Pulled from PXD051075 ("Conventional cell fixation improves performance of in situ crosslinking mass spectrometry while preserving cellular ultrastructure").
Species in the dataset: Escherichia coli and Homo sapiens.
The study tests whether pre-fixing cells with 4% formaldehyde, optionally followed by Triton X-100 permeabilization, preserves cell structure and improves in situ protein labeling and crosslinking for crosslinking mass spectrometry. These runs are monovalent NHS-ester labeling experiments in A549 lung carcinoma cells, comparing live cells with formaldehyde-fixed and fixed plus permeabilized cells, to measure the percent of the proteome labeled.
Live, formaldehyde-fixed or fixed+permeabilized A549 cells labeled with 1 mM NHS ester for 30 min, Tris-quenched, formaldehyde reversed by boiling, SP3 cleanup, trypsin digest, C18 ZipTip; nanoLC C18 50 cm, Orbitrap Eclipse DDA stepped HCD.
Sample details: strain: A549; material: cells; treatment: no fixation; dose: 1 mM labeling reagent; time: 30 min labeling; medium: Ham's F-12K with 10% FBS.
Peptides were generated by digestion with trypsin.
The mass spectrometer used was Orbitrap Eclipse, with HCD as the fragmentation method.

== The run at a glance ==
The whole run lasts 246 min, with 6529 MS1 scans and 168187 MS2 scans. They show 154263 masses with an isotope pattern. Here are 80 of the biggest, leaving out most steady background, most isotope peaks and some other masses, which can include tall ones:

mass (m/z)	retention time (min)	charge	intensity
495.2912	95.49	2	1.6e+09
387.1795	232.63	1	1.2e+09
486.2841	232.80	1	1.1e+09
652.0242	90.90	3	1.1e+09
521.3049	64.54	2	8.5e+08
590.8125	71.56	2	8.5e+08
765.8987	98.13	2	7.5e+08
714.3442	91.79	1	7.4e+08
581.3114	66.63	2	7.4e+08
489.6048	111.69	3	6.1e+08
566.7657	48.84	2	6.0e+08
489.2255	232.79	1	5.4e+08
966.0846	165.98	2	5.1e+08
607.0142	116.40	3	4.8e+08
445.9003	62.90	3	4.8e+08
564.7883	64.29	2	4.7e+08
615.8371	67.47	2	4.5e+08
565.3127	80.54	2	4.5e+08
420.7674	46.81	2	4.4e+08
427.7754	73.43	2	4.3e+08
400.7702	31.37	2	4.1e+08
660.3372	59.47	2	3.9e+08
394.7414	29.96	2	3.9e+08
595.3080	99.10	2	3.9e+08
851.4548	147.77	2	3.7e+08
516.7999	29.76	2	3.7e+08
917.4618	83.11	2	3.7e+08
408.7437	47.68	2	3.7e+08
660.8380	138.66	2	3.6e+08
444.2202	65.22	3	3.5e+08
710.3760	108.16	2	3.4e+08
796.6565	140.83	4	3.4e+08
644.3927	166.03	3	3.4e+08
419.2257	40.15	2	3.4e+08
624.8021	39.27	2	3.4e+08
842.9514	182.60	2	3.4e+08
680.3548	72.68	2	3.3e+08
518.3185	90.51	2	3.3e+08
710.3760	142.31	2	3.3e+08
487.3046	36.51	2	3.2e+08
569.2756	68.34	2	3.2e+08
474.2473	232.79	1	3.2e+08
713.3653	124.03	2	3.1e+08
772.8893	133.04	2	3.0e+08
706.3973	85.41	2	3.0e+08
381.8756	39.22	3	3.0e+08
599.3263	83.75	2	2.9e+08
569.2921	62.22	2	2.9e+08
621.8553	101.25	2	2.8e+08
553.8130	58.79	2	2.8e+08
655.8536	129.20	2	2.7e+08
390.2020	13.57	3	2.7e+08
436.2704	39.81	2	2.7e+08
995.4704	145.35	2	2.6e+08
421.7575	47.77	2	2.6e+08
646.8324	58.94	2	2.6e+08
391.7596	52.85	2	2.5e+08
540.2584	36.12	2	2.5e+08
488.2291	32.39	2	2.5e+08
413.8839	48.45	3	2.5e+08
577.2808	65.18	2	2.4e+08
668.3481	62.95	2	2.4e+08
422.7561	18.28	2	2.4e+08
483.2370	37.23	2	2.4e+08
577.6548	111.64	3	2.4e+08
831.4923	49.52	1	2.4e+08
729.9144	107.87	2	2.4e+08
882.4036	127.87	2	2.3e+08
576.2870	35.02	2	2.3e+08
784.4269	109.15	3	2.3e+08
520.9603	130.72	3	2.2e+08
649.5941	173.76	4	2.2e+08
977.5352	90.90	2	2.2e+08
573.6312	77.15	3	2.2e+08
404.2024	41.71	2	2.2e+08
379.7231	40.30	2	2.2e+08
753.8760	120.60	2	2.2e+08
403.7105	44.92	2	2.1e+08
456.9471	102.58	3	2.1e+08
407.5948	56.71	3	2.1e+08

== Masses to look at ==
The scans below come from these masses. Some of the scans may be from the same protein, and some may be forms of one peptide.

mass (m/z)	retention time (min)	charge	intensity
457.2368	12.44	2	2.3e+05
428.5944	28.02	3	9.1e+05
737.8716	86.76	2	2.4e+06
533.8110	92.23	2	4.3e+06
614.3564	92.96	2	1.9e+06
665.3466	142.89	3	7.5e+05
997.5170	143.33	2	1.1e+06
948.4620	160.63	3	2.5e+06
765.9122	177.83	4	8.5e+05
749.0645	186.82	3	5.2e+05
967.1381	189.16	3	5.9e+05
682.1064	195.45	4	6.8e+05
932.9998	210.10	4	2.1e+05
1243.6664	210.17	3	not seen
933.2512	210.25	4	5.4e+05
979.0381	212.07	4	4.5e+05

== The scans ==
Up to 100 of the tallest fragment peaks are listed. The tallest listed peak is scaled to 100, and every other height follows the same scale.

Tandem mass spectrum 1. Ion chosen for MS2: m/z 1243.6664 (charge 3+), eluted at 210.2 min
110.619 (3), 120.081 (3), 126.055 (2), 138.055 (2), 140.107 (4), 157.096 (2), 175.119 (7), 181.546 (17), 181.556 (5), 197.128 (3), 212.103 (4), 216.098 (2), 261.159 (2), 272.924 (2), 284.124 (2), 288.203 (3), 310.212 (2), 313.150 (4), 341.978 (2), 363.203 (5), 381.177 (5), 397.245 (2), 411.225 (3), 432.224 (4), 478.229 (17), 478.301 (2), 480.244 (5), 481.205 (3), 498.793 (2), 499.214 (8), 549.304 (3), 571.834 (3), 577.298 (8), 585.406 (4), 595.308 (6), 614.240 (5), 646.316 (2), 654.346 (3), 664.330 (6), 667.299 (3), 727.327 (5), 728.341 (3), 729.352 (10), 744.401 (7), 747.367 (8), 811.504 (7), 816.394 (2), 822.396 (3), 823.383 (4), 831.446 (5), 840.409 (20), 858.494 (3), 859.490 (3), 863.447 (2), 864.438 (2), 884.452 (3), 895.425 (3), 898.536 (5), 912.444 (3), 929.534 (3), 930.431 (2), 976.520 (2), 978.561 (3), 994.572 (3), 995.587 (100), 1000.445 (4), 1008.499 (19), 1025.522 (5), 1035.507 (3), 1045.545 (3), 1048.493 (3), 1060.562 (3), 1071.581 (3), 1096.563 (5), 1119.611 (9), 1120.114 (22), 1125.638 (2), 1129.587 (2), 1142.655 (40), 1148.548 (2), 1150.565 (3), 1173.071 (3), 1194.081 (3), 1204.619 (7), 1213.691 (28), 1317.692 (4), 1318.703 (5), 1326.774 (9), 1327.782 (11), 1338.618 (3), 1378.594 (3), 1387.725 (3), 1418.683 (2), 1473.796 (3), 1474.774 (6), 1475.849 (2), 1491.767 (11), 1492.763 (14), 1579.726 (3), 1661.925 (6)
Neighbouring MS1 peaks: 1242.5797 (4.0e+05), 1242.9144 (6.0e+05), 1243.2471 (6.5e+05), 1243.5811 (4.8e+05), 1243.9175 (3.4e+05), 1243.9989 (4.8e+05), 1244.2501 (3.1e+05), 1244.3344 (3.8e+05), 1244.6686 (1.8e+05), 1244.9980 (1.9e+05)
Proposed peptide: ILDPNTGEPAPVLSSPPPADVSTFLAFPSPEK(prop)LLR
Confidence: 40%
Runners-up: something else [60%]
Fragment assignments:
995.587  y8
1142.655  y9
1213.691  y10
1120.114  y20++ isotope
840.409  b8
1008.499  b10
478.229  internal-PPPAD
1492.763  b15 isotope
1491.767  b15
1327.782  y11 isotope
1119.611  y20++
1326.774  y11
577.298  internal-PPPADV
499.214  internal-PNTGE
1204.619  b12
175.119  y1
811.504  y6
595.308  internal-PSPEK(prop)
1661.925  y14
1318.703  b13 isotope
480.244  internal-PPADV
898.536  y7
381.177  internal-PPAD
363.203  internal-PPPA
212.103  internal-PN
313.150  internal-PNT
1317.692  b13
585.406  y4
823.383  b8-NH3
411.225  internal-PEK(prop)
120.081  imm F
978.561  y8-NH3
654.346  b6
571.834  y9++
197.128  internal-PV
288.203  y2
822.396  b8-H2O
310.212  internal-PVL
478.301  internal-PAPVL
1125.638  y9-NH3
284.124  internal-GEP
216.098  internal-NT
397.245  internal-PVLS
261.159  internal-FL

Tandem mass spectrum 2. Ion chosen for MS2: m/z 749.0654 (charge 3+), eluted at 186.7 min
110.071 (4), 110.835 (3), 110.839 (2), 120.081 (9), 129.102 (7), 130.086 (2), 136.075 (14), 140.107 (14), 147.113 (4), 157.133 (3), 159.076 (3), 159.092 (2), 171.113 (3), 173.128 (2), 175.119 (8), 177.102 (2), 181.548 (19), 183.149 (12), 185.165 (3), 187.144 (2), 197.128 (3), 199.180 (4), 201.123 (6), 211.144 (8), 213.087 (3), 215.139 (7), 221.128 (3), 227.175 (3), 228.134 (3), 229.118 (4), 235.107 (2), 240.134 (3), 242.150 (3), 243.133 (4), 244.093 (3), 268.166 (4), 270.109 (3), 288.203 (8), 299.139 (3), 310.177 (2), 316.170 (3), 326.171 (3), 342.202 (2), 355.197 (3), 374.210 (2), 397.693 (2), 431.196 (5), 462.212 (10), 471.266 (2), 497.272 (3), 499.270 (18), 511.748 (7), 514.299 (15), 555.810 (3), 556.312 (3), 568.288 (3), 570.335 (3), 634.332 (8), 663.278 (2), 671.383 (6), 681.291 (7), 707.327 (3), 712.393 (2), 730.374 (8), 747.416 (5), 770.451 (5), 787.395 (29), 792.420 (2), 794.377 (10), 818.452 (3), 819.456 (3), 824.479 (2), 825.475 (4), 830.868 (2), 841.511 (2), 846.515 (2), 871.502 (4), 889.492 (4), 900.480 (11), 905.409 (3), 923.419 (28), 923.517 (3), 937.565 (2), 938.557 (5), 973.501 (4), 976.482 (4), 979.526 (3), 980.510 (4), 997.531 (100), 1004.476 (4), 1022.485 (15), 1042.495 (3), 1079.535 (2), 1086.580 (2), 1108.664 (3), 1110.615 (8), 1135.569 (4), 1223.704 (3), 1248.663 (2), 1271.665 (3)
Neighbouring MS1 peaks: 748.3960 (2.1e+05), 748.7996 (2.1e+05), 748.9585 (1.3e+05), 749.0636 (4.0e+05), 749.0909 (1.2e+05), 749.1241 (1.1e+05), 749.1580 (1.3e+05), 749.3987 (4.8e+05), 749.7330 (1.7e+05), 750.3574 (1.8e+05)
Proposed peptide: MK(prop)DSYIEVLLPLGSEPELR
Confidence: 70%
Runners-up: something else [30%]
Fragment assignments:
997.531  y9
787.395  y7
923.419  b7
499.270  y9++
514.299  y4
1022.485  b8
136.075  imm Y
183.149  internal-LP-CO
900.480  y8
462.212  b7++
794.377  b6
175.119  y1
1110.615  y10
288.203  y2
730.374  y6
211.144  internal-LP
215.139  internal-IE-CO
681.291  b5
511.748  b8++
201.123  internal-EV-CO
431.196  b3
243.133  internal-IE
268.166  internal-PLG
1004.476  b8-H2O
1135.569  b9
199.180  internal-LL-CO
980.510  y9-NH3
229.118  internal-EV
568.288  b9++
355.197  internal-PLGS
905.409  b7-H2O
497.272  y4-NH3
979.526  y9-H2O
316.170  b2
171.113  internal-LG
227.175  internal-LL
556.312  y10++ isotope
299.139  b2-NH3
1223.704  y11
555.810  y10++
397.693  b6++
663.278  b5-H2O
1248.663  b10
342.202  internal-IEV

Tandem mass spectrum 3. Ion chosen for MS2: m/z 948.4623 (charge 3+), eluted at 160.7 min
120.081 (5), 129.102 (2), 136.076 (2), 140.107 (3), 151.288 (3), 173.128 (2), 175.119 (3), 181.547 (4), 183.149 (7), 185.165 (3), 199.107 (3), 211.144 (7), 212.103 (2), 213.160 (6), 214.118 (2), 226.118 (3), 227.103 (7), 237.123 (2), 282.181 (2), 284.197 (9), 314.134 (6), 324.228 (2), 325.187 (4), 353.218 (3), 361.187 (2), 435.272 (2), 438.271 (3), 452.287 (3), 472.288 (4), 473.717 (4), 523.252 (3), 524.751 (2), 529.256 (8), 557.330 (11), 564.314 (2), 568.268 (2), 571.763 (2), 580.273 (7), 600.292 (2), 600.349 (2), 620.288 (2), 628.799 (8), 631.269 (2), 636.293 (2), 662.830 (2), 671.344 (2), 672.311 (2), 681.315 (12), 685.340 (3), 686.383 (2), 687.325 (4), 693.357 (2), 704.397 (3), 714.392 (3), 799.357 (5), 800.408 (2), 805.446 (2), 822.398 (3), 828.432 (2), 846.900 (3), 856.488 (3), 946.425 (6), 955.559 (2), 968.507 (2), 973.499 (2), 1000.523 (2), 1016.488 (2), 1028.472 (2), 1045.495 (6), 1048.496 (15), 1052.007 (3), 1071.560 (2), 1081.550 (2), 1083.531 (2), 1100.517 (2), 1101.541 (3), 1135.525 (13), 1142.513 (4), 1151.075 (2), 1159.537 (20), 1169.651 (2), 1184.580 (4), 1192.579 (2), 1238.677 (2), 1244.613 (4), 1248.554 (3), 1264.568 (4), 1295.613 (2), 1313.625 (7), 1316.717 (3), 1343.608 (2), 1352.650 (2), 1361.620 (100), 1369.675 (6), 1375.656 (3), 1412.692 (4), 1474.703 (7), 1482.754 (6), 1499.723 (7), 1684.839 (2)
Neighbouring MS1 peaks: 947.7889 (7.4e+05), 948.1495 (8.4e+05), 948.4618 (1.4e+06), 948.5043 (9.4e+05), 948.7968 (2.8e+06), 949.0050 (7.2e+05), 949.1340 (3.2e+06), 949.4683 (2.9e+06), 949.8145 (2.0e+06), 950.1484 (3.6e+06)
Proposed peptide: DSENKGPAFVNPLIPESPEEEELFR
Confidence: 99%
Runners-up: -
Fragment assignments:
1361.620  y11
1159.537  b11
1048.496  y8
1135.525  y9
681.315  y11++
628.799  b12++
580.273  b11++
211.144  internal-PL
1474.703  y12
227.103  internal-PE
183.149  internal-PL-CO
314.134  internal-PES
1369.675  b13
1482.754  b14
946.425  b9
1045.495  b10
799.357  b8
120.081  imm F
1142.513  b11-NH3
1264.568  y10
325.187  internal-NPL
473.717  b9++
822.398  y6
438.271  internal-NPLI
175.119  y1
523.252  b10++
226.118  internal-GPA
199.107  internal-PE-CO
685.340  b13++
693.357  y5
1684.839  y14
361.187  internal-FVN
571.763  b11-NH3++
212.103  internal-NP
1343.608  y11-H2O
620.288  b12-NH3++
524.751  y8++
324.228  internal-PLI
568.268  y9++
435.272  y3
214.118  internal-VN
1352.650  b13-NH3
672.311  y11-H2O++
564.314  y4
1028.472  b10-NH3
631.269  b6

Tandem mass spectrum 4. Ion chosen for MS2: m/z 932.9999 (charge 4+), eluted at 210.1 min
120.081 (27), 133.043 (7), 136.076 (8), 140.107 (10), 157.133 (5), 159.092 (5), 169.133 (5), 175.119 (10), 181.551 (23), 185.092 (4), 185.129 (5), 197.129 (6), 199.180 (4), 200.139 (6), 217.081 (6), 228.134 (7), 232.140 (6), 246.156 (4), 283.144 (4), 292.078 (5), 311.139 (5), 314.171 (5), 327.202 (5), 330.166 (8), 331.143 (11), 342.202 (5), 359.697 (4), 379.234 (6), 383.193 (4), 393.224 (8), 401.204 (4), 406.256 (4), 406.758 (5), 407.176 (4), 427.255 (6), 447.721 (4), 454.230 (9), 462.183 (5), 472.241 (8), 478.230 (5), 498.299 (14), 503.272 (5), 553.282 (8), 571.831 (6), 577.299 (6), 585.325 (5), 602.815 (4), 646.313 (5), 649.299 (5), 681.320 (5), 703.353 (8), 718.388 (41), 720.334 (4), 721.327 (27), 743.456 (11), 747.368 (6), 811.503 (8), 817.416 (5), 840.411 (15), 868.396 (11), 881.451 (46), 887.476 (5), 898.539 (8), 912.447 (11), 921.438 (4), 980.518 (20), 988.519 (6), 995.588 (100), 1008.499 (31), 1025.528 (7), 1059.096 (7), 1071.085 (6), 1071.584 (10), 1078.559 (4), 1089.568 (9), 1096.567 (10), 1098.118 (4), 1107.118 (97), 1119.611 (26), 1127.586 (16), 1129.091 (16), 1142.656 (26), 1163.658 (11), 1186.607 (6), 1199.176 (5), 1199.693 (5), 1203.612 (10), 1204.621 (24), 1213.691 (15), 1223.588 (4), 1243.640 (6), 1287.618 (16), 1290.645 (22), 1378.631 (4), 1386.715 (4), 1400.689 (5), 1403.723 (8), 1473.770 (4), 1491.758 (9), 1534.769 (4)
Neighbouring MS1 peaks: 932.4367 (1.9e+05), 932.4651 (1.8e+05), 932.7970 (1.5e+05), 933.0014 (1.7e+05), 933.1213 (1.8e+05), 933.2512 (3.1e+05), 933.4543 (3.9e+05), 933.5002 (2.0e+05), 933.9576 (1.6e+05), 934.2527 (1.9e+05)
Proposed peptide: ILDPNTGEPAPVLSSPPPADVSTFLAFPSPEK(prop)LLR
Confidence: 40%
Runners-up: something else [60%]
Fragment assignments:
995.588  y8
1008.499  b10
120.081  imm F
1119.611  y20++
1142.656  y9
1204.621  b12
840.411  b8
1213.691  y10
498.299  y8++
1071.584  y19++ isotope
175.119  y1
1491.758  b15
898.539  y7
811.503  y6
1071.085  y19++
1186.607  b12-H2O
571.831  y9++
427.255  internal-EK(prop)L
577.299  internal-PPPADV
478.230  internal-PPPAD
342.202  b3
406.256  y6++
1386.715  b14-H2O
1473.770  b15-H2O
199.180  a2
383.193  internal-PADV

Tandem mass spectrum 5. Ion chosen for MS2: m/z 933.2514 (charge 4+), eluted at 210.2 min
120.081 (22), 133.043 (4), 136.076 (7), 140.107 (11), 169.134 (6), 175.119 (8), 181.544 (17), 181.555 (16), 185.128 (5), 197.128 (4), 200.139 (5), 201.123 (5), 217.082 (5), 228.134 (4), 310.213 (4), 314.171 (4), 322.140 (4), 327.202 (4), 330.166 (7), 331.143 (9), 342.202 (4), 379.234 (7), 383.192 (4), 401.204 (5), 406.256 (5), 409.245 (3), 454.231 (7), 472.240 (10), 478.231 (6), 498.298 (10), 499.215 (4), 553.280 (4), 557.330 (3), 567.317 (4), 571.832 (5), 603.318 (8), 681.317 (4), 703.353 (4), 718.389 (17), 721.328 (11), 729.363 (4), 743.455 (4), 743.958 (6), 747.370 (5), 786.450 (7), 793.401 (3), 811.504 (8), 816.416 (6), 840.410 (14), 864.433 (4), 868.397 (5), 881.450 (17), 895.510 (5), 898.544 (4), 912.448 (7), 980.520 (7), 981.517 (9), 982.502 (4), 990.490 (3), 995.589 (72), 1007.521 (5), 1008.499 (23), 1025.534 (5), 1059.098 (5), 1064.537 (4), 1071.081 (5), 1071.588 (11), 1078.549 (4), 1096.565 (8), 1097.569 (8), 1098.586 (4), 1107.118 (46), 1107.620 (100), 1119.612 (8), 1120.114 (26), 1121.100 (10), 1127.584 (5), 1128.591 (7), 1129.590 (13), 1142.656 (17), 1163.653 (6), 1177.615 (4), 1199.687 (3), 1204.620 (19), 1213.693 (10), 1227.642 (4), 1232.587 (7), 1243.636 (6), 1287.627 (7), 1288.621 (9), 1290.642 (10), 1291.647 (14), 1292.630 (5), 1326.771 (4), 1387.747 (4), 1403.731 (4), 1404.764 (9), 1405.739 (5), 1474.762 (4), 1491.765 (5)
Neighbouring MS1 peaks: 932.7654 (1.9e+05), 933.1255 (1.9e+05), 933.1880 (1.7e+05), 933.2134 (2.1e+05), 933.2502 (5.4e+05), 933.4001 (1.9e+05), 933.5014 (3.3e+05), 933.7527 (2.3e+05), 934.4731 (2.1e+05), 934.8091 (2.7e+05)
Proposed peptide: ILDPNTGEPAPVLSSPPPADVSTFLAFPSPEK(prop)LLR with an M+1 precursor
Confidence: 40%
Runners-up: something else [60%]
Fragment assignments:
995.589  y8
1120.114  y20++ isotope
1008.499  b10
120.081  imm F
1204.620  b12
1142.656  y9
840.410  b8
1071.588  y19++ isotope
498.298  y8++
1213.693  y10
1119.612  y20++
811.504  y6
175.119  y1
478.231  internal-PPPAD
406.256  y6++
571.832  y9++
1491.765  b15
1071.081  y19++
1326.771  y11
898.544  y7
383.192  internal-PADV
342.202  b3
499.215  internal-PNTGE
310.213  internal-PVL
990.490  b10-H2O

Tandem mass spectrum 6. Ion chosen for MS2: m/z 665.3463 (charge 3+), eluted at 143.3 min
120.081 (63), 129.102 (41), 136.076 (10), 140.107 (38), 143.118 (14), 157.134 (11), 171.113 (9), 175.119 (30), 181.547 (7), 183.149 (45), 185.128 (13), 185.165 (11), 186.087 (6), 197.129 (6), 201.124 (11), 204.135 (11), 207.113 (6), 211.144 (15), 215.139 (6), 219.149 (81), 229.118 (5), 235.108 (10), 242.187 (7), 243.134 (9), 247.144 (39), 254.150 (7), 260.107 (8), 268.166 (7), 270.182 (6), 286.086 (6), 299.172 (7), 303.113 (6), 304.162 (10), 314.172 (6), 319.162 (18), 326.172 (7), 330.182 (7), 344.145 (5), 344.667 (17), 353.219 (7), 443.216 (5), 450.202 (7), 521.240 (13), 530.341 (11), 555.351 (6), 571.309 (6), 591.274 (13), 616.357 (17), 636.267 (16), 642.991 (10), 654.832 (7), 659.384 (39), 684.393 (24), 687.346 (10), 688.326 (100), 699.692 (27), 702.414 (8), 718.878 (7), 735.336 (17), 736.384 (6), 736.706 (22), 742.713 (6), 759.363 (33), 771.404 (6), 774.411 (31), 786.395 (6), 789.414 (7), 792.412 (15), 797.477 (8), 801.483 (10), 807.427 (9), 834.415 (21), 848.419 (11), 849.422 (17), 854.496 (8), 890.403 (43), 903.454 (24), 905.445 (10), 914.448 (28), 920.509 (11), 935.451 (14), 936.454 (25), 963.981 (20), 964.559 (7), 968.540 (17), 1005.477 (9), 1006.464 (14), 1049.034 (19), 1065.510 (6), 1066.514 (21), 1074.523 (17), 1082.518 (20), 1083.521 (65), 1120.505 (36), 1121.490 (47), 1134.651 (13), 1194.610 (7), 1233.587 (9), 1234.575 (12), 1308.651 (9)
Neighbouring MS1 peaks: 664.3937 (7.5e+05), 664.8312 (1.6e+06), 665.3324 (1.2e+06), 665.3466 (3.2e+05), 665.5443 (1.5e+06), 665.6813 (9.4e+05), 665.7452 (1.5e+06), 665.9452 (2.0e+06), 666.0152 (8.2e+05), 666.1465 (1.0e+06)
Proposed peptide: IAFSSTSLLK(prop)MAPSAEER
Confidence: 90%
Runners-up: -
Fragment assignments:
688.326  y6
120.081  imm F
890.403  y8
759.363  y7
175.119  y1
344.667  y6++
1074.523  y9
185.128  b2
591.274  y5
920.509  b9
157.134  a2
304.162  y2
807.427  b8
789.414  b8-H2O
736.384  y13-NH3++

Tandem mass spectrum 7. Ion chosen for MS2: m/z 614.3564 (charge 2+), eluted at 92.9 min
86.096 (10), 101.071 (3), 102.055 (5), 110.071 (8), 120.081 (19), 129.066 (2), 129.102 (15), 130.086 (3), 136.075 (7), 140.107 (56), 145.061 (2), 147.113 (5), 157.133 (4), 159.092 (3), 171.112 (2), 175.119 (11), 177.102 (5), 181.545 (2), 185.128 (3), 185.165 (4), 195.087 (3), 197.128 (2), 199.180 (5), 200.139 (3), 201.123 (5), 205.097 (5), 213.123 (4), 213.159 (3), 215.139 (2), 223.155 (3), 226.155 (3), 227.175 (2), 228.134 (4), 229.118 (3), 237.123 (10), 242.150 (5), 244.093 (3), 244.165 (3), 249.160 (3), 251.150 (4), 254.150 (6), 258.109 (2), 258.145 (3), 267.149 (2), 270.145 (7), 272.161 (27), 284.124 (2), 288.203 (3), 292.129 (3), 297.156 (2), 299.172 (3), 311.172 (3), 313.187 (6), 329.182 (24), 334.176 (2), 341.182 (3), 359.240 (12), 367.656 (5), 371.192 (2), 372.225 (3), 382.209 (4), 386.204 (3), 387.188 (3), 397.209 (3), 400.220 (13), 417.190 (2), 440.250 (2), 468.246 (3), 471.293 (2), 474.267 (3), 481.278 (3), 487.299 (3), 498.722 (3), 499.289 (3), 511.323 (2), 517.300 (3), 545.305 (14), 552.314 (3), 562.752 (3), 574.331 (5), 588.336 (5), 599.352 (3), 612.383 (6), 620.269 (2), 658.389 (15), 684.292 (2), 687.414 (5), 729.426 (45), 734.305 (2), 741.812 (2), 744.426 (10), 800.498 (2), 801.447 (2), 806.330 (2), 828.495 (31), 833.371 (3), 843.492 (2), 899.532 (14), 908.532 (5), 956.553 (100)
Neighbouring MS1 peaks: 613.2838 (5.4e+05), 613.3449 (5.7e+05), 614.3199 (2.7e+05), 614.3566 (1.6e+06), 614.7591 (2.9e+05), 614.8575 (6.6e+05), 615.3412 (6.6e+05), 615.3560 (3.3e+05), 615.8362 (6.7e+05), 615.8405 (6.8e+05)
Proposed peptide: SK(prop)GAVAIADAIR
Confidence: 90%
Runners-up: -
Fragment assignments:
956.553  y10
729.426  y7
828.495  y8
272.161  b2
329.182  b3
658.389  y6
899.532  y9
545.305  y5
400.220  b4
359.240  y3
175.119  y1
86.096  imm L/I
313.187  internal-K(prop)GA
254.150  b2-H2O
242.150  internal-K(prop)G
228.134  internal-GAV
382.209  b4-H2O
157.133  internal-AI-CO
372.225  a4
101.071  internal-GA-CO
185.128  internal-AI
499.289  b5
288.203  y2
299.172  internal-GAVA
244.165  a2
481.278  b5-H2O
311.172  b3-H2O
474.267  y4
552.314  b6-H2O
129.066  internal-GA
471.293  a5
171.112  internal-AV
371.192  internal-AIAD
258.109  internal-ADA

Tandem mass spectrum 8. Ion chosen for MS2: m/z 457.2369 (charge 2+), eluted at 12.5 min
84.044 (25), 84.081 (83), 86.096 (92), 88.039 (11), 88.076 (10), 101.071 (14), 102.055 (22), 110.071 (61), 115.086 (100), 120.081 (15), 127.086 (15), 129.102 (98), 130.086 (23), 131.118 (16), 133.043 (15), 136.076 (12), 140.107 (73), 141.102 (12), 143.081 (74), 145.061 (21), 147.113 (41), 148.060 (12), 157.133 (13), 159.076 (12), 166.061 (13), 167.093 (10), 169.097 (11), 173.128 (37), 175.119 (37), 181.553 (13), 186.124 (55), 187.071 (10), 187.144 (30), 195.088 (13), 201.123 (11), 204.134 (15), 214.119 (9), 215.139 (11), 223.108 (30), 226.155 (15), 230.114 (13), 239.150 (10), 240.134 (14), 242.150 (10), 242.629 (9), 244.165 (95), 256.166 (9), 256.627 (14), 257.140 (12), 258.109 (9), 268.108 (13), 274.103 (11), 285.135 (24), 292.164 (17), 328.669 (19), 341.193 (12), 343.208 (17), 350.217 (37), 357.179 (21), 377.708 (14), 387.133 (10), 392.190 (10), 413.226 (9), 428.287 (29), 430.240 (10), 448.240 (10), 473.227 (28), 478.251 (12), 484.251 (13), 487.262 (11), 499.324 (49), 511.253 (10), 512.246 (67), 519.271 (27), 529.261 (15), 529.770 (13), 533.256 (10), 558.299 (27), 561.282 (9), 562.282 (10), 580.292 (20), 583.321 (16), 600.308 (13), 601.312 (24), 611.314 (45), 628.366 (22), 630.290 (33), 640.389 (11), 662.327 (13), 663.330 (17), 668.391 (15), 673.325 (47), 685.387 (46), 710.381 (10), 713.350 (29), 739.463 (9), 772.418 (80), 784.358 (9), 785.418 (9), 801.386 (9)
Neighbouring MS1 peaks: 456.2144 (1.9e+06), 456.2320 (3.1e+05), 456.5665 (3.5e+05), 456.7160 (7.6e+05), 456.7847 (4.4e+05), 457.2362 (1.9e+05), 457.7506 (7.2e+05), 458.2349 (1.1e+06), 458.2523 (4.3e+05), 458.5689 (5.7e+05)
Proposed peptide: SLGHAC(cam)IR
Confidence: 90%
Runners-up: -
Fragment assignments:
86.096  imm L/I
110.071  imm H
173.128  a2
175.119  y1
713.350  y6
519.271  y4
357.179  y6++
328.669  y5++
133.043  imm C(cam)
240.134  b3-H2O
201.123  b2

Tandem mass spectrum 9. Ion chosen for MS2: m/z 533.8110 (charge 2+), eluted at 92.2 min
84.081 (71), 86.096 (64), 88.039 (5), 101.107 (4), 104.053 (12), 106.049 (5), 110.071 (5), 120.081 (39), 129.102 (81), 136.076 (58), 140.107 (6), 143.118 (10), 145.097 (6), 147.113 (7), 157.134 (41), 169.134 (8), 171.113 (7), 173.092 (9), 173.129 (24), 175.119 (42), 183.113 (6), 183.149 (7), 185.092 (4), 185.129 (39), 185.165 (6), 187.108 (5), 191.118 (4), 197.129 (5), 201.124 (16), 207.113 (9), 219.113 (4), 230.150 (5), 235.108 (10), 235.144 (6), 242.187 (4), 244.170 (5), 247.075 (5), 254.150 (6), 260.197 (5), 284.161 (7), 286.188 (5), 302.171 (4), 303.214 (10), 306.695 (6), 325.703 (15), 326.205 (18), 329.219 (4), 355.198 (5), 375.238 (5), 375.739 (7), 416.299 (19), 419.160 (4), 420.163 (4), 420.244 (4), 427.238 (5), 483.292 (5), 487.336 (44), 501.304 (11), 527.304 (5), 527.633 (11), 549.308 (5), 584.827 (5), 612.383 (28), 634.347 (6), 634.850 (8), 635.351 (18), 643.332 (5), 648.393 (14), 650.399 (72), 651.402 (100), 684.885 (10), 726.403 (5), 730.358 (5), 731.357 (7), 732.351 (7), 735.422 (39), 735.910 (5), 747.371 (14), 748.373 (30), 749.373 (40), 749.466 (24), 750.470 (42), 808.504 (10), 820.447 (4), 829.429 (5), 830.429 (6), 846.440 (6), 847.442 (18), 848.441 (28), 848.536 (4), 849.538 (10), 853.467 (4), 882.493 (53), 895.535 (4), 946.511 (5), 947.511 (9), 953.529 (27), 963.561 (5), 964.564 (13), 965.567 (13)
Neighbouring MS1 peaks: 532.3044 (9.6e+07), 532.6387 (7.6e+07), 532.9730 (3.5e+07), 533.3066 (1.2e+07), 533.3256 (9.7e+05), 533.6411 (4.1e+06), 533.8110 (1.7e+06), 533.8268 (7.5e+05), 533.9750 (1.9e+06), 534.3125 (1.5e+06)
Proposed peptide: IAFSSTSLLK
Confidence: 99%
Runners-up: -
Fragment assignments:
129.102  y1-H2O
84.081  imm K-NH3
86.096  imm L/I
882.493  y8
157.134  a2
185.129  b2
120.081  imm F
735.422  y7
953.529  y9
648.393  y6
284.161  internal-TSL-H2O
147.113  y1
260.197  y2
101.107  imm K
242.187  y2-H2O
302.171  internal-TSL

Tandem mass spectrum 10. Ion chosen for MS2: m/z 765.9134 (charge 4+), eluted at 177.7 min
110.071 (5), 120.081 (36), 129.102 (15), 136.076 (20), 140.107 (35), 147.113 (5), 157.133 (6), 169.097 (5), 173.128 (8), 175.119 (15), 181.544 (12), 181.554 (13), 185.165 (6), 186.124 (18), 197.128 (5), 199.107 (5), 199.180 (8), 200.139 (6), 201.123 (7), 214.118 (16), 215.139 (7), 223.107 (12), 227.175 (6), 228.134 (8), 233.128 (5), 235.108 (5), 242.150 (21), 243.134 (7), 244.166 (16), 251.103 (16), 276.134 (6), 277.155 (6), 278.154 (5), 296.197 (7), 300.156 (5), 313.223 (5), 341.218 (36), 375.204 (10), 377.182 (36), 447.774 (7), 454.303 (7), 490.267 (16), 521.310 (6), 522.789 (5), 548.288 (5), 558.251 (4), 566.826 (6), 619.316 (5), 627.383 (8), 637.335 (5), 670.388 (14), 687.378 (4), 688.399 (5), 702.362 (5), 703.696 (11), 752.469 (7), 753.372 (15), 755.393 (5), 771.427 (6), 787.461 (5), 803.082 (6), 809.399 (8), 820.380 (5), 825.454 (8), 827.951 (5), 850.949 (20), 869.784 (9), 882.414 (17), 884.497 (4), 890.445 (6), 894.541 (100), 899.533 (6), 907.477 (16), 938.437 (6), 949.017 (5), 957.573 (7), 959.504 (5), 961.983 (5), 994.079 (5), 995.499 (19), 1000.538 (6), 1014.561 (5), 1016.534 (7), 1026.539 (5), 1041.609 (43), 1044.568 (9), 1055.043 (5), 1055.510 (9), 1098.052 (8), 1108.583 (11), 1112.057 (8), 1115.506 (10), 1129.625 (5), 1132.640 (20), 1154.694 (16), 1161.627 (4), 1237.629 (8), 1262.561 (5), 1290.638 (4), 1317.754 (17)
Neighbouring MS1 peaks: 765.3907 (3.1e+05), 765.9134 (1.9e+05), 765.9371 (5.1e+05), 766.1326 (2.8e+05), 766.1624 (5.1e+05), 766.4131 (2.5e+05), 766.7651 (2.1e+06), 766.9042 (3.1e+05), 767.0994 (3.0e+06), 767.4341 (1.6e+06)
Proposed peptide: none found

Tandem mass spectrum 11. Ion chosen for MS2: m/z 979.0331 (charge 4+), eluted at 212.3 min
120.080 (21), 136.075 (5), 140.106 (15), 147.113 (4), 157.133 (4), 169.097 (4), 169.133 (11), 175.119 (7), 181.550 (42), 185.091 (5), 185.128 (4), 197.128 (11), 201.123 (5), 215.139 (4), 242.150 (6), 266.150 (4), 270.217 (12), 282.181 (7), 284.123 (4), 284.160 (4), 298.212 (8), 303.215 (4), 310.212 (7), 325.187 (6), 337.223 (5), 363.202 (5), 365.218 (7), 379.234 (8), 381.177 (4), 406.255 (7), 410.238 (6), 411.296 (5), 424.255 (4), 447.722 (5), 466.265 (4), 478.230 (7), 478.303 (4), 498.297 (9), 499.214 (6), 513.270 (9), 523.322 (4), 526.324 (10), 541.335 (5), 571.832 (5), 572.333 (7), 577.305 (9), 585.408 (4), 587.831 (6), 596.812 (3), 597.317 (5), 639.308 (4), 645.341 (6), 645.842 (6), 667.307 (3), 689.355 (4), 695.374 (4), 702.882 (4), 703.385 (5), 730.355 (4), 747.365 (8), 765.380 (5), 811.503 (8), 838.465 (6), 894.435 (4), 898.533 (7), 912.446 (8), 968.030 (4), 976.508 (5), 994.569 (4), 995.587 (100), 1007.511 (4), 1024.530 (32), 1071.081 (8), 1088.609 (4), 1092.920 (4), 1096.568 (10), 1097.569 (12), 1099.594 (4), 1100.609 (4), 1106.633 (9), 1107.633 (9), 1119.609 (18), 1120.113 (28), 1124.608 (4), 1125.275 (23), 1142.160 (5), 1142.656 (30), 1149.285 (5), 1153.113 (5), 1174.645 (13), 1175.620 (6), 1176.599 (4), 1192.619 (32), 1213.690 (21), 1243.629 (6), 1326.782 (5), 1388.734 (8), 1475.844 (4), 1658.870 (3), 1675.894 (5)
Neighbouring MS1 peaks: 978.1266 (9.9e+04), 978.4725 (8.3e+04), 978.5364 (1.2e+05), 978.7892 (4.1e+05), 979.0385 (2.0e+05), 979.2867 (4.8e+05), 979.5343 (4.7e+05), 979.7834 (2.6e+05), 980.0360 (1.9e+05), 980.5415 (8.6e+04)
Proposed peptide: K(prop)ILDPNTGEPAPVLSSPPPADVSTFLAFPSPEK(prop)LLR
Confidence: 70%
Runners-up: (prop)-KILDPNTGEPAPVLSSPPPADVSTFLAFPSPEK(prop)LLR [20%]
Fragment assignments for the leading candidate:
995.587  y8
1192.619  b11
1024.530  b9
1142.656  y9
1120.113  y20++ isotope
120.080  imm F
1213.690  y10
1119.609  y20++
270.217  a2
169.133  internal-PV-CO
197.128  internal-PV
526.324  b4
498.297  y8++
298.212  b2
811.503  y6
1388.734  b13
1071.081  y19++
310.212  internal-PVL
478.230  internal-PPPAD
175.119  y1
406.255  y6++
365.218  internal-PAPV
898.533  y7
645.842  b12++ isotope
645.341  b12++
499.214  internal-PNTGE
838.465  b7
1326.782  y11
1675.894  b16
201.123  internal-LS
185.091  internal-SP
411.296  b3
571.832  y9++
363.202  internal-PPPA
597.317  b11++ isotope
157.133  a1
266.150  internal-PAP
1007.511  b9-NH3
585.408  y4
381.177  internal-PPAD
478.303  internal-PAPVL
284.123  internal-GEP
169.097  internal-PA
185.128  internal-LA
1658.870  b16-NH3
596.812  b11++

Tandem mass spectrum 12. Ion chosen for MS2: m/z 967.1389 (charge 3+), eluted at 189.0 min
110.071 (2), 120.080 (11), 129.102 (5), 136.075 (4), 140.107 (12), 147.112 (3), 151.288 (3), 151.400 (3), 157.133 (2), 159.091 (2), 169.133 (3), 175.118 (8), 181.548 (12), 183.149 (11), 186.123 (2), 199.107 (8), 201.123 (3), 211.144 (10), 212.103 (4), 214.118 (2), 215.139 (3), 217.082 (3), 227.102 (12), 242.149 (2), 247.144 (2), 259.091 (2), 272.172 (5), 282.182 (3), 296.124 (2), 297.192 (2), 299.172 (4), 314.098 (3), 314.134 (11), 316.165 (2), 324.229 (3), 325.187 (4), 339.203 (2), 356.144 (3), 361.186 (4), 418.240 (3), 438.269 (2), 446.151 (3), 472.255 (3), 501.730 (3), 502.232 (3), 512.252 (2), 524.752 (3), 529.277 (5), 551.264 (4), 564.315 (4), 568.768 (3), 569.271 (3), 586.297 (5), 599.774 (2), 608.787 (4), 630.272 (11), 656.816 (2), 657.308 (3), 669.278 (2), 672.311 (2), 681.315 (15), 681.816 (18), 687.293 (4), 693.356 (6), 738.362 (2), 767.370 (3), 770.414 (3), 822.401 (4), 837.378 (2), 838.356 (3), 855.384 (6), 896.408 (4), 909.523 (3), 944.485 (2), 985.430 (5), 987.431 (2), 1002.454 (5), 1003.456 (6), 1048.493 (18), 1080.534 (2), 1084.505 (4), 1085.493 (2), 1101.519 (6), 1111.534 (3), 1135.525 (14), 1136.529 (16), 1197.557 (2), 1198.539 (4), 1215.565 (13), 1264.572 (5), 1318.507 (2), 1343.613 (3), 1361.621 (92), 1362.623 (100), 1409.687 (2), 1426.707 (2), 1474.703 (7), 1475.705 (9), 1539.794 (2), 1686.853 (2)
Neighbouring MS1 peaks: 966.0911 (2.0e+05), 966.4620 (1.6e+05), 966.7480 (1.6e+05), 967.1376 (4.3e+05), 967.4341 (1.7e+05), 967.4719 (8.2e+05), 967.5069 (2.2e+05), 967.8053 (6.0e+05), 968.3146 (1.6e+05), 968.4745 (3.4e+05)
Relative to scan 3, this peptide measures about 56.03 Da heavier. Recurring here: scan 3's y6, y8, y8++, y9, y10, y11, y11++ and y12. Moved by the same mass, divided by the ion's charge: scan 3's b6 to 687.293, b8 to 855.384, b9 to 1002.454, b9++ to 501.730, b10 to 1101.519.
Proposed peptide: DSENK(prop)GPAFVNPLIPESPEEEELFR
Confidence: 85%
Runners-up: something else [15%]
Fragment assignments:
1362.623  y11 isotope
1361.621  y11
681.816  y11++ isotope
1048.493  y8
1136.529  y9 isotope
681.315  y11++
1135.525  y9
1215.565  b11
227.102  internal-PE
314.134  internal-PES
630.272  b5
120.080  imm F
183.149  internal-PL-CO
211.144  internal-PL
1475.705  y12 isotope
175.118  y1
199.107  internal-PE-CO
1474.703  y12
1101.519  b10
693.356  y5
1003.456  b9 isotope
855.384  b8
1264.572  y10
1002.454  b9
529.277  internal-PAFVN
985.430  b9-NH3
299.172  internal-NK(prop)
325.187  internal-NPL
1198.539  b11-NH3
687.293  b6
551.264  b10++
361.186  internal-FVN
822.401  y6
212.103  internal-NP
564.315  y4
524.752  y8++
838.356  b8-NH3
314.098  b3-H2O
418.240  y3-NH3
502.232  b9++ isotope
356.144  internal-PEE
446.151  b4
501.730  b9++
1343.613  y11-H2O
324.229  internal-PLI
217.082  internal-SE
599.774  b11-NH3++
672.311  y11-H2O++
214.118  internal-VN
339.203  internal-K(prop)GP
242.149  internal-K(prop)G
669.278  b6-H2O
438.269  internal-NPLI
837.378  b8-H2O
247.144  internal-FV
186.123  internal-VN-CO
296.124  internal-PES-H2O
259.091  internal-EE
1197.557  b11-H2O
656.816  b12++
316.165  internal-PAF

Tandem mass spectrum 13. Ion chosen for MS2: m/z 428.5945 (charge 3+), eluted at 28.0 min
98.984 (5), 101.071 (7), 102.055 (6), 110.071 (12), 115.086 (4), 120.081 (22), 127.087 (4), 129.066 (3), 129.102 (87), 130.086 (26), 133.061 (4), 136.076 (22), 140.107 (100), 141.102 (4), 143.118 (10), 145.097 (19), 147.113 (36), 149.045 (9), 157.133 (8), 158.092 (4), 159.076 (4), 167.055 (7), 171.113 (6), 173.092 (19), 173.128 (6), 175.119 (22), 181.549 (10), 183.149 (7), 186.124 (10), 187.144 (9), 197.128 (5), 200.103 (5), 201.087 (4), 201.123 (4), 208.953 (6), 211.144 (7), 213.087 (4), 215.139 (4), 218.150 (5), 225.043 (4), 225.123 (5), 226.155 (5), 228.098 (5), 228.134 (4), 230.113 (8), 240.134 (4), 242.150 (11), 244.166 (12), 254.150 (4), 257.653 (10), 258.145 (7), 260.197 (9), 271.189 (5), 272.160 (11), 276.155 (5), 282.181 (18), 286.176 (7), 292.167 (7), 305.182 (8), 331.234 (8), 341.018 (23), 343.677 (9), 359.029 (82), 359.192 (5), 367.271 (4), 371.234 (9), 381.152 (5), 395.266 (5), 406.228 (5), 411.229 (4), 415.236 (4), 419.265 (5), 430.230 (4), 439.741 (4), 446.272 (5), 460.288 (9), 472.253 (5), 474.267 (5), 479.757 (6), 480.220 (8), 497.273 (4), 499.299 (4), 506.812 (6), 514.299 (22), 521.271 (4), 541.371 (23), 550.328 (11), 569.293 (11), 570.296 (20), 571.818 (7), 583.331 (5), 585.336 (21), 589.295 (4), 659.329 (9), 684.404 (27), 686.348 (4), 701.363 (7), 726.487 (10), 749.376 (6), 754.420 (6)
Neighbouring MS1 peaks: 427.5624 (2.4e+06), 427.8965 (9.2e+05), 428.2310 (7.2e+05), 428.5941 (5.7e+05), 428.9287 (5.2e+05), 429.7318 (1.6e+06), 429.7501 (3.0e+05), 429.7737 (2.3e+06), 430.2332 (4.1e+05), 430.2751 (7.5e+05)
Proposed peptide: K(prop)SSAQGKPLALK
Confidence: 90%
Runners-up: -
Fragment assignments:
129.102  y1-H2O
147.113  y1
130.086  y1-NH3
541.371  y5
244.166  a2
272.160  b2
550.328  y11++
726.487  y7
260.197  y2
331.234  y3
157.133  a1
101.071  imm Q
506.812  y10++
359.192  b3
271.189  y5++
419.265  y8-NH3++
254.150  b2-H2O
430.230  b4

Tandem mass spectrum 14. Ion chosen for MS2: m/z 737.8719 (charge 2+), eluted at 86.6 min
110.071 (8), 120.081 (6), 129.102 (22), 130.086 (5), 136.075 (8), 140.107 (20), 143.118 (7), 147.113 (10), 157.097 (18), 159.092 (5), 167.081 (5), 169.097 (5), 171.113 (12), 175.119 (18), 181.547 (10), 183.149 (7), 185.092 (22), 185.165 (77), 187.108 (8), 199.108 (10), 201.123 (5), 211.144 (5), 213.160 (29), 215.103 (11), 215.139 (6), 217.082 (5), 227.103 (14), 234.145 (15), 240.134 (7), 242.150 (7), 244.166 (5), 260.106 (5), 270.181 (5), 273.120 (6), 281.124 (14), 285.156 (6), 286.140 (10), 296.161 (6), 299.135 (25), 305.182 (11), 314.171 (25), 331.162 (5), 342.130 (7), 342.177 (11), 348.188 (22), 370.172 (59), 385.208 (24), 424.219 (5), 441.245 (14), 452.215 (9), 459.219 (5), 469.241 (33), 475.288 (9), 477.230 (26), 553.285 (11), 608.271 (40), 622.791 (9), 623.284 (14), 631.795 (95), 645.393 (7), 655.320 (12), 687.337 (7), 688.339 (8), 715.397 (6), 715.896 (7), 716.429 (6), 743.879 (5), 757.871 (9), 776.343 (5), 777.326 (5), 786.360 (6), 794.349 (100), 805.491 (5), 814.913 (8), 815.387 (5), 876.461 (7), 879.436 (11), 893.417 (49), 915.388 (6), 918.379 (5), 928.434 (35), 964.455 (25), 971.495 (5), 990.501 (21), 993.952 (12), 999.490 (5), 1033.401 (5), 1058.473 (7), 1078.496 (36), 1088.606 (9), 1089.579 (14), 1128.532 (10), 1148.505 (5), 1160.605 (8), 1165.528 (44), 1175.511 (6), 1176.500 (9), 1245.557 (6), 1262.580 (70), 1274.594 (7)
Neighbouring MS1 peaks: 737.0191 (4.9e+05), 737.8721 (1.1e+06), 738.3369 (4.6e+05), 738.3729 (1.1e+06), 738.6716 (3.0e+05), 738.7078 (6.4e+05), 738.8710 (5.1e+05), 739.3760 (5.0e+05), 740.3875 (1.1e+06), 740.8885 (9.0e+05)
Proposed peptide: VLPSNAVWMENSK
Confidence: 99%
Runners-up: -
Fragment assignments:
794.349  y6
631.795  y11++
185.165  a2
1262.580  y11
370.172  internal-PSNA
893.417  y7
1165.528  y10
608.271  y5
1078.496  y9
469.241  internal-PSNAV
213.160  b2
477.230  y4
299.135  internal-PSN
964.455  y8
348.188  y3
185.092  internal-PS
129.102  y1-H2O
157.097  internal-PS-CO
234.145  y2
623.284  y11-NH3++
281.124  internal-PSN-H2O
655.320  internal-PSNAVW
171.113  internal-AV
147.113  y1
622.791  y11-H2O++
688.339  y12++
143.118  internal-AV-CO
183.149  internal-LP-CO
1245.557  y11-NH3
285.156  internal-NAV
273.120  internal-SNA
211.144  internal-LP
777.326  y6-NH3
130.086  y1-NH3
167.081  internal-PS-H2O
1148.505  y10-NH3
776.343  y6-H2O
331.162  y3-NH3
159.092  imm W
459.219  y4-H2O
Probable second peptide in the scan: VDVAVNC(cam)AGIAVASK, 2+, precursor 737.39. Ions: b2 215.103, y3 305.182, b3 314.171, b4 385.208, y5 475.288, y7 645.393, y8 716.429, y9 876.461, y10 990.501, b10 999.490, y11 1089.579, y12 1160.605

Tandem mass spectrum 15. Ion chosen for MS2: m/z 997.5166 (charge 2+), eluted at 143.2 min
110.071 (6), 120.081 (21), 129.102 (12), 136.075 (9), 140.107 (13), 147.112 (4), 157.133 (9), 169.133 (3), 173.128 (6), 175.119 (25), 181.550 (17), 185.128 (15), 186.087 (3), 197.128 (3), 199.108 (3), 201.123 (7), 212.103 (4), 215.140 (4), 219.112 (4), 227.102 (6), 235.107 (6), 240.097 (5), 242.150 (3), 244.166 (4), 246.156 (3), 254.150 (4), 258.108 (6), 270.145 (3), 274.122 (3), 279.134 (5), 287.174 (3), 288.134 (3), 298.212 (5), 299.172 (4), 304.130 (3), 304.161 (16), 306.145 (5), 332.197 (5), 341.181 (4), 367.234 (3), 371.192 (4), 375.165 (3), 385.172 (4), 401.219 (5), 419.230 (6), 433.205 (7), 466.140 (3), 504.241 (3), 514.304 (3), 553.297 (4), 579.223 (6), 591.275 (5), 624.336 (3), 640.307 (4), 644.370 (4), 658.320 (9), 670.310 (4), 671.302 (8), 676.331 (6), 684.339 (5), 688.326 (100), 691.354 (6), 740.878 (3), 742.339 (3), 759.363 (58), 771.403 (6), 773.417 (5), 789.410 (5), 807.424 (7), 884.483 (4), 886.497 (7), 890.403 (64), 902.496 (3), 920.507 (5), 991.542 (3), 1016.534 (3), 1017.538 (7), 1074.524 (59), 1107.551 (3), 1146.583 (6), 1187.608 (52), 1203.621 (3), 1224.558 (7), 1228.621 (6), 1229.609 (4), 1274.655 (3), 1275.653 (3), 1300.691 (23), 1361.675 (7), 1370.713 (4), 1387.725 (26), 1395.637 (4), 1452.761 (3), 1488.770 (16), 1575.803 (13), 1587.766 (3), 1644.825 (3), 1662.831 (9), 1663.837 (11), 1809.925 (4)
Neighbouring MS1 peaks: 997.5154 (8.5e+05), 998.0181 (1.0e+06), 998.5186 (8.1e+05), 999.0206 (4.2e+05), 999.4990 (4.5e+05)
Same neutral mass as scan 6, in a different charge state and at about the same time. Recurring here: scan 6's b9, y1, y2, y5, y6, y7, y8 and y9.
Proposed peptide: IAFSSTSLLK(prop)MAPSAEER
Confidence: 90%
Runners-up: -
Fragment assignments:
688.326  y6
890.403  y8
1074.524  y9
759.363  y7
1187.608  y10
1387.725  y12
175.119  y1
1300.691  y11
120.081  imm F
1488.770  y13
304.161  y2
185.128  b2
1575.803  y14
1663.837  y15 isotope
157.133  a2
1662.831  y15
671.302  y6-NH3
433.205  y3
201.123  internal-SL
807.424  b8
173.128  internal-SL-CO
676.331  b7-H2O
419.230  b4
235.107  internal-FS
401.219  b4-H2O
789.410  b8-H2O
332.197  b3
306.145  internal-AFS
298.212  internal-LK(prop)
920.507  b9
591.275  y5
670.310  y6-H2O
219.112  internal-AF
385.172  internal-PSAE
1644.825  y15-H2O
504.241  y4
742.339  y7-NH3
902.496  b9-H2O
288.134  internal-AFS-H2O

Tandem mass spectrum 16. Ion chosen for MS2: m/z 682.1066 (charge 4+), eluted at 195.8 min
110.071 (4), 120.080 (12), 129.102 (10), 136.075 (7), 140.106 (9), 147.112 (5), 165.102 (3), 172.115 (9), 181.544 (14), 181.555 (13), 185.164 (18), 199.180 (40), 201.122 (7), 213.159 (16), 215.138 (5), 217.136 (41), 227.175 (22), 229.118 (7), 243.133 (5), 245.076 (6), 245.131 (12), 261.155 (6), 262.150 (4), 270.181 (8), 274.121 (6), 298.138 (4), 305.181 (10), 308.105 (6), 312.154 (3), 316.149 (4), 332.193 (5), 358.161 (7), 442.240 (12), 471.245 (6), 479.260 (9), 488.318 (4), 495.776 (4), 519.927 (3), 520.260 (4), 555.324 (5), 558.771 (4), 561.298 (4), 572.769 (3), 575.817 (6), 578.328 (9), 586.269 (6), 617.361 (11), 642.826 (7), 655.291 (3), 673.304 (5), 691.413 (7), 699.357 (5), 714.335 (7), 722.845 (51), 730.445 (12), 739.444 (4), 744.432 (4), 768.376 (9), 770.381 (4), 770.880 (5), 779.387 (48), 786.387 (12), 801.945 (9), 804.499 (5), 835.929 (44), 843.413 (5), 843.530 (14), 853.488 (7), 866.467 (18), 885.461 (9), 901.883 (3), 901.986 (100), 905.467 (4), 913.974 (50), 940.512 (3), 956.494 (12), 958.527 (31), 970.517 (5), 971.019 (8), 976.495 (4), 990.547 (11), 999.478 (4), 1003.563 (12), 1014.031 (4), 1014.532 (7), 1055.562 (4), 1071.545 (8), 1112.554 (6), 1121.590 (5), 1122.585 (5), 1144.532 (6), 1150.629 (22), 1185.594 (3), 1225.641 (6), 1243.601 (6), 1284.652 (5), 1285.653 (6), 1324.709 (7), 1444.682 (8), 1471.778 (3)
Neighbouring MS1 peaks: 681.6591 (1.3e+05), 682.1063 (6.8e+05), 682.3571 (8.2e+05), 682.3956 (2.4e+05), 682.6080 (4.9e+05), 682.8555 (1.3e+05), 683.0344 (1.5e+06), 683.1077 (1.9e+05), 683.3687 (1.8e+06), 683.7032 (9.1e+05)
Proposed peptide: ILEDLDSLGVLIC(cam)YMHNK(prop)IHSAK
Confidence: 90%
Runners-up: -
Fragment assignments:
722.845  y11++
913.974  y15++
779.387  y12++
835.929  y13++
199.180  a2
227.175  b2
1150.629  b11-H2O
185.164  internal-VL-CO
213.159  internal-VL
442.240  y4
786.387  b7
956.494  b9
990.547  y8
129.102  y1-H2O
305.181  y3
768.376  b7-H2O
885.461  y14++
971.019  y16++ isotope
1071.545  y18++
270.181  internal-LGV
1444.682  y11
1014.532  y17++ isotope
853.488  y7
229.118  internal-DL
358.161  internal-LED
201.122  y2-NH3
136.075  imm Y
714.335  y11-NH3++
642.826  y10++
245.076  internal-ED
1285.653  y10 isotope
471.245  b4
274.121  internal-IC(cam)
147.112  y1
243.133  internal-LE
699.357  b6
1122.585  y9 isotope
970.517  y16++
1284.652  y10
770.880  y12-NH3++
555.324  y5
215.138  internal-LE-CO
1121.590  y9
1055.562  b10
770.381  y12-H2O++
905.467  y15-NH3++
495.776  y8++
298.138  internal-LDS-H2O
110.071  imm H
1014.031  y17++
316.149  internal-LDS
520.260  y12+++ isotope
739.444  y6
561.298  y9++
519.927  y12+++
1185.594  y20++

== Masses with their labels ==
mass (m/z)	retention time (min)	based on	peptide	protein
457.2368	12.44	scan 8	SLGHAC(cam)IR	ABHD10
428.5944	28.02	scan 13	K(prop)SSAQGKPLALK	RANGAP1
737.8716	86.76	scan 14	VLPSNAVWMENSK	ACOT9
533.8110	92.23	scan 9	IAFSSTSLLK	ACOT9
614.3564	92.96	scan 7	SK(prop)GAVAIADAIR	RANGAP1
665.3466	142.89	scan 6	IAFSSTSLLK(prop)MAPSAEER	ACOT9
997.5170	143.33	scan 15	IAFSSTSLLK(prop)MAPSAEER	ACOT9
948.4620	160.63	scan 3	DSENKGPAFVNPLIPESPEEEELFR	ACOT9
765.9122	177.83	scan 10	unassigned	-
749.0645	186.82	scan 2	MK(prop)DSYIEVLLPLGSEPELR (uncertain)	ACOT9, if the peptide is right
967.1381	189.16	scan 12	DSENK(prop)GPAFVNPLIPESPEEEELFR	ACOT9
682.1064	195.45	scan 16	ILEDLDSLGVLIC(cam)YMHNK(prop)IHSAK	ACOT9
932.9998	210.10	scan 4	ILDPNTGEPAPVLSSPPPADVSTFLAFPSPEK(prop)LLR (only a guess)	RANGAP1, if the peptide is right
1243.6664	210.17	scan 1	ILDPNTGEPAPVLSSPPPADVSTFLAFPSPEK(prop)LLR (only a guess)	RANGAP1, if the peptide is right
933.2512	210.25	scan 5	ILDPNTGEPAPVLSSPPPADVSTFLAFPSPEK(prop)LLR with an M+1 precursor (only a guess)	RANGAP1, if the peptide is right
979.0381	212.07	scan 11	K(prop)ILDPNTGEPAPVLSSPPPADVSTFLAFPSPEK(prop)LLR (site uncertain)	RANGAP1

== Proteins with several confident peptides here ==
- Scans 3, 6, 9, 12, 14, 15 and 16: 5 peptides of Acyl-coenzyme A thioesterase 9, mitochondrial (ACOT9, Q9Y305). These scans cover residues 116-138, 207-231, 241-258 and 280-292 of its 439 residues. Scan 2 may belong here too.
- Scans 7, 11 and 13: 3 peptides of Ran GTPase-activating protein 1 (RANGAP1, P46060). These scans cover residues 172-183, 278-289 and 413-448 of its 587 residues. Scans 1, 4 and 5 may belong here too.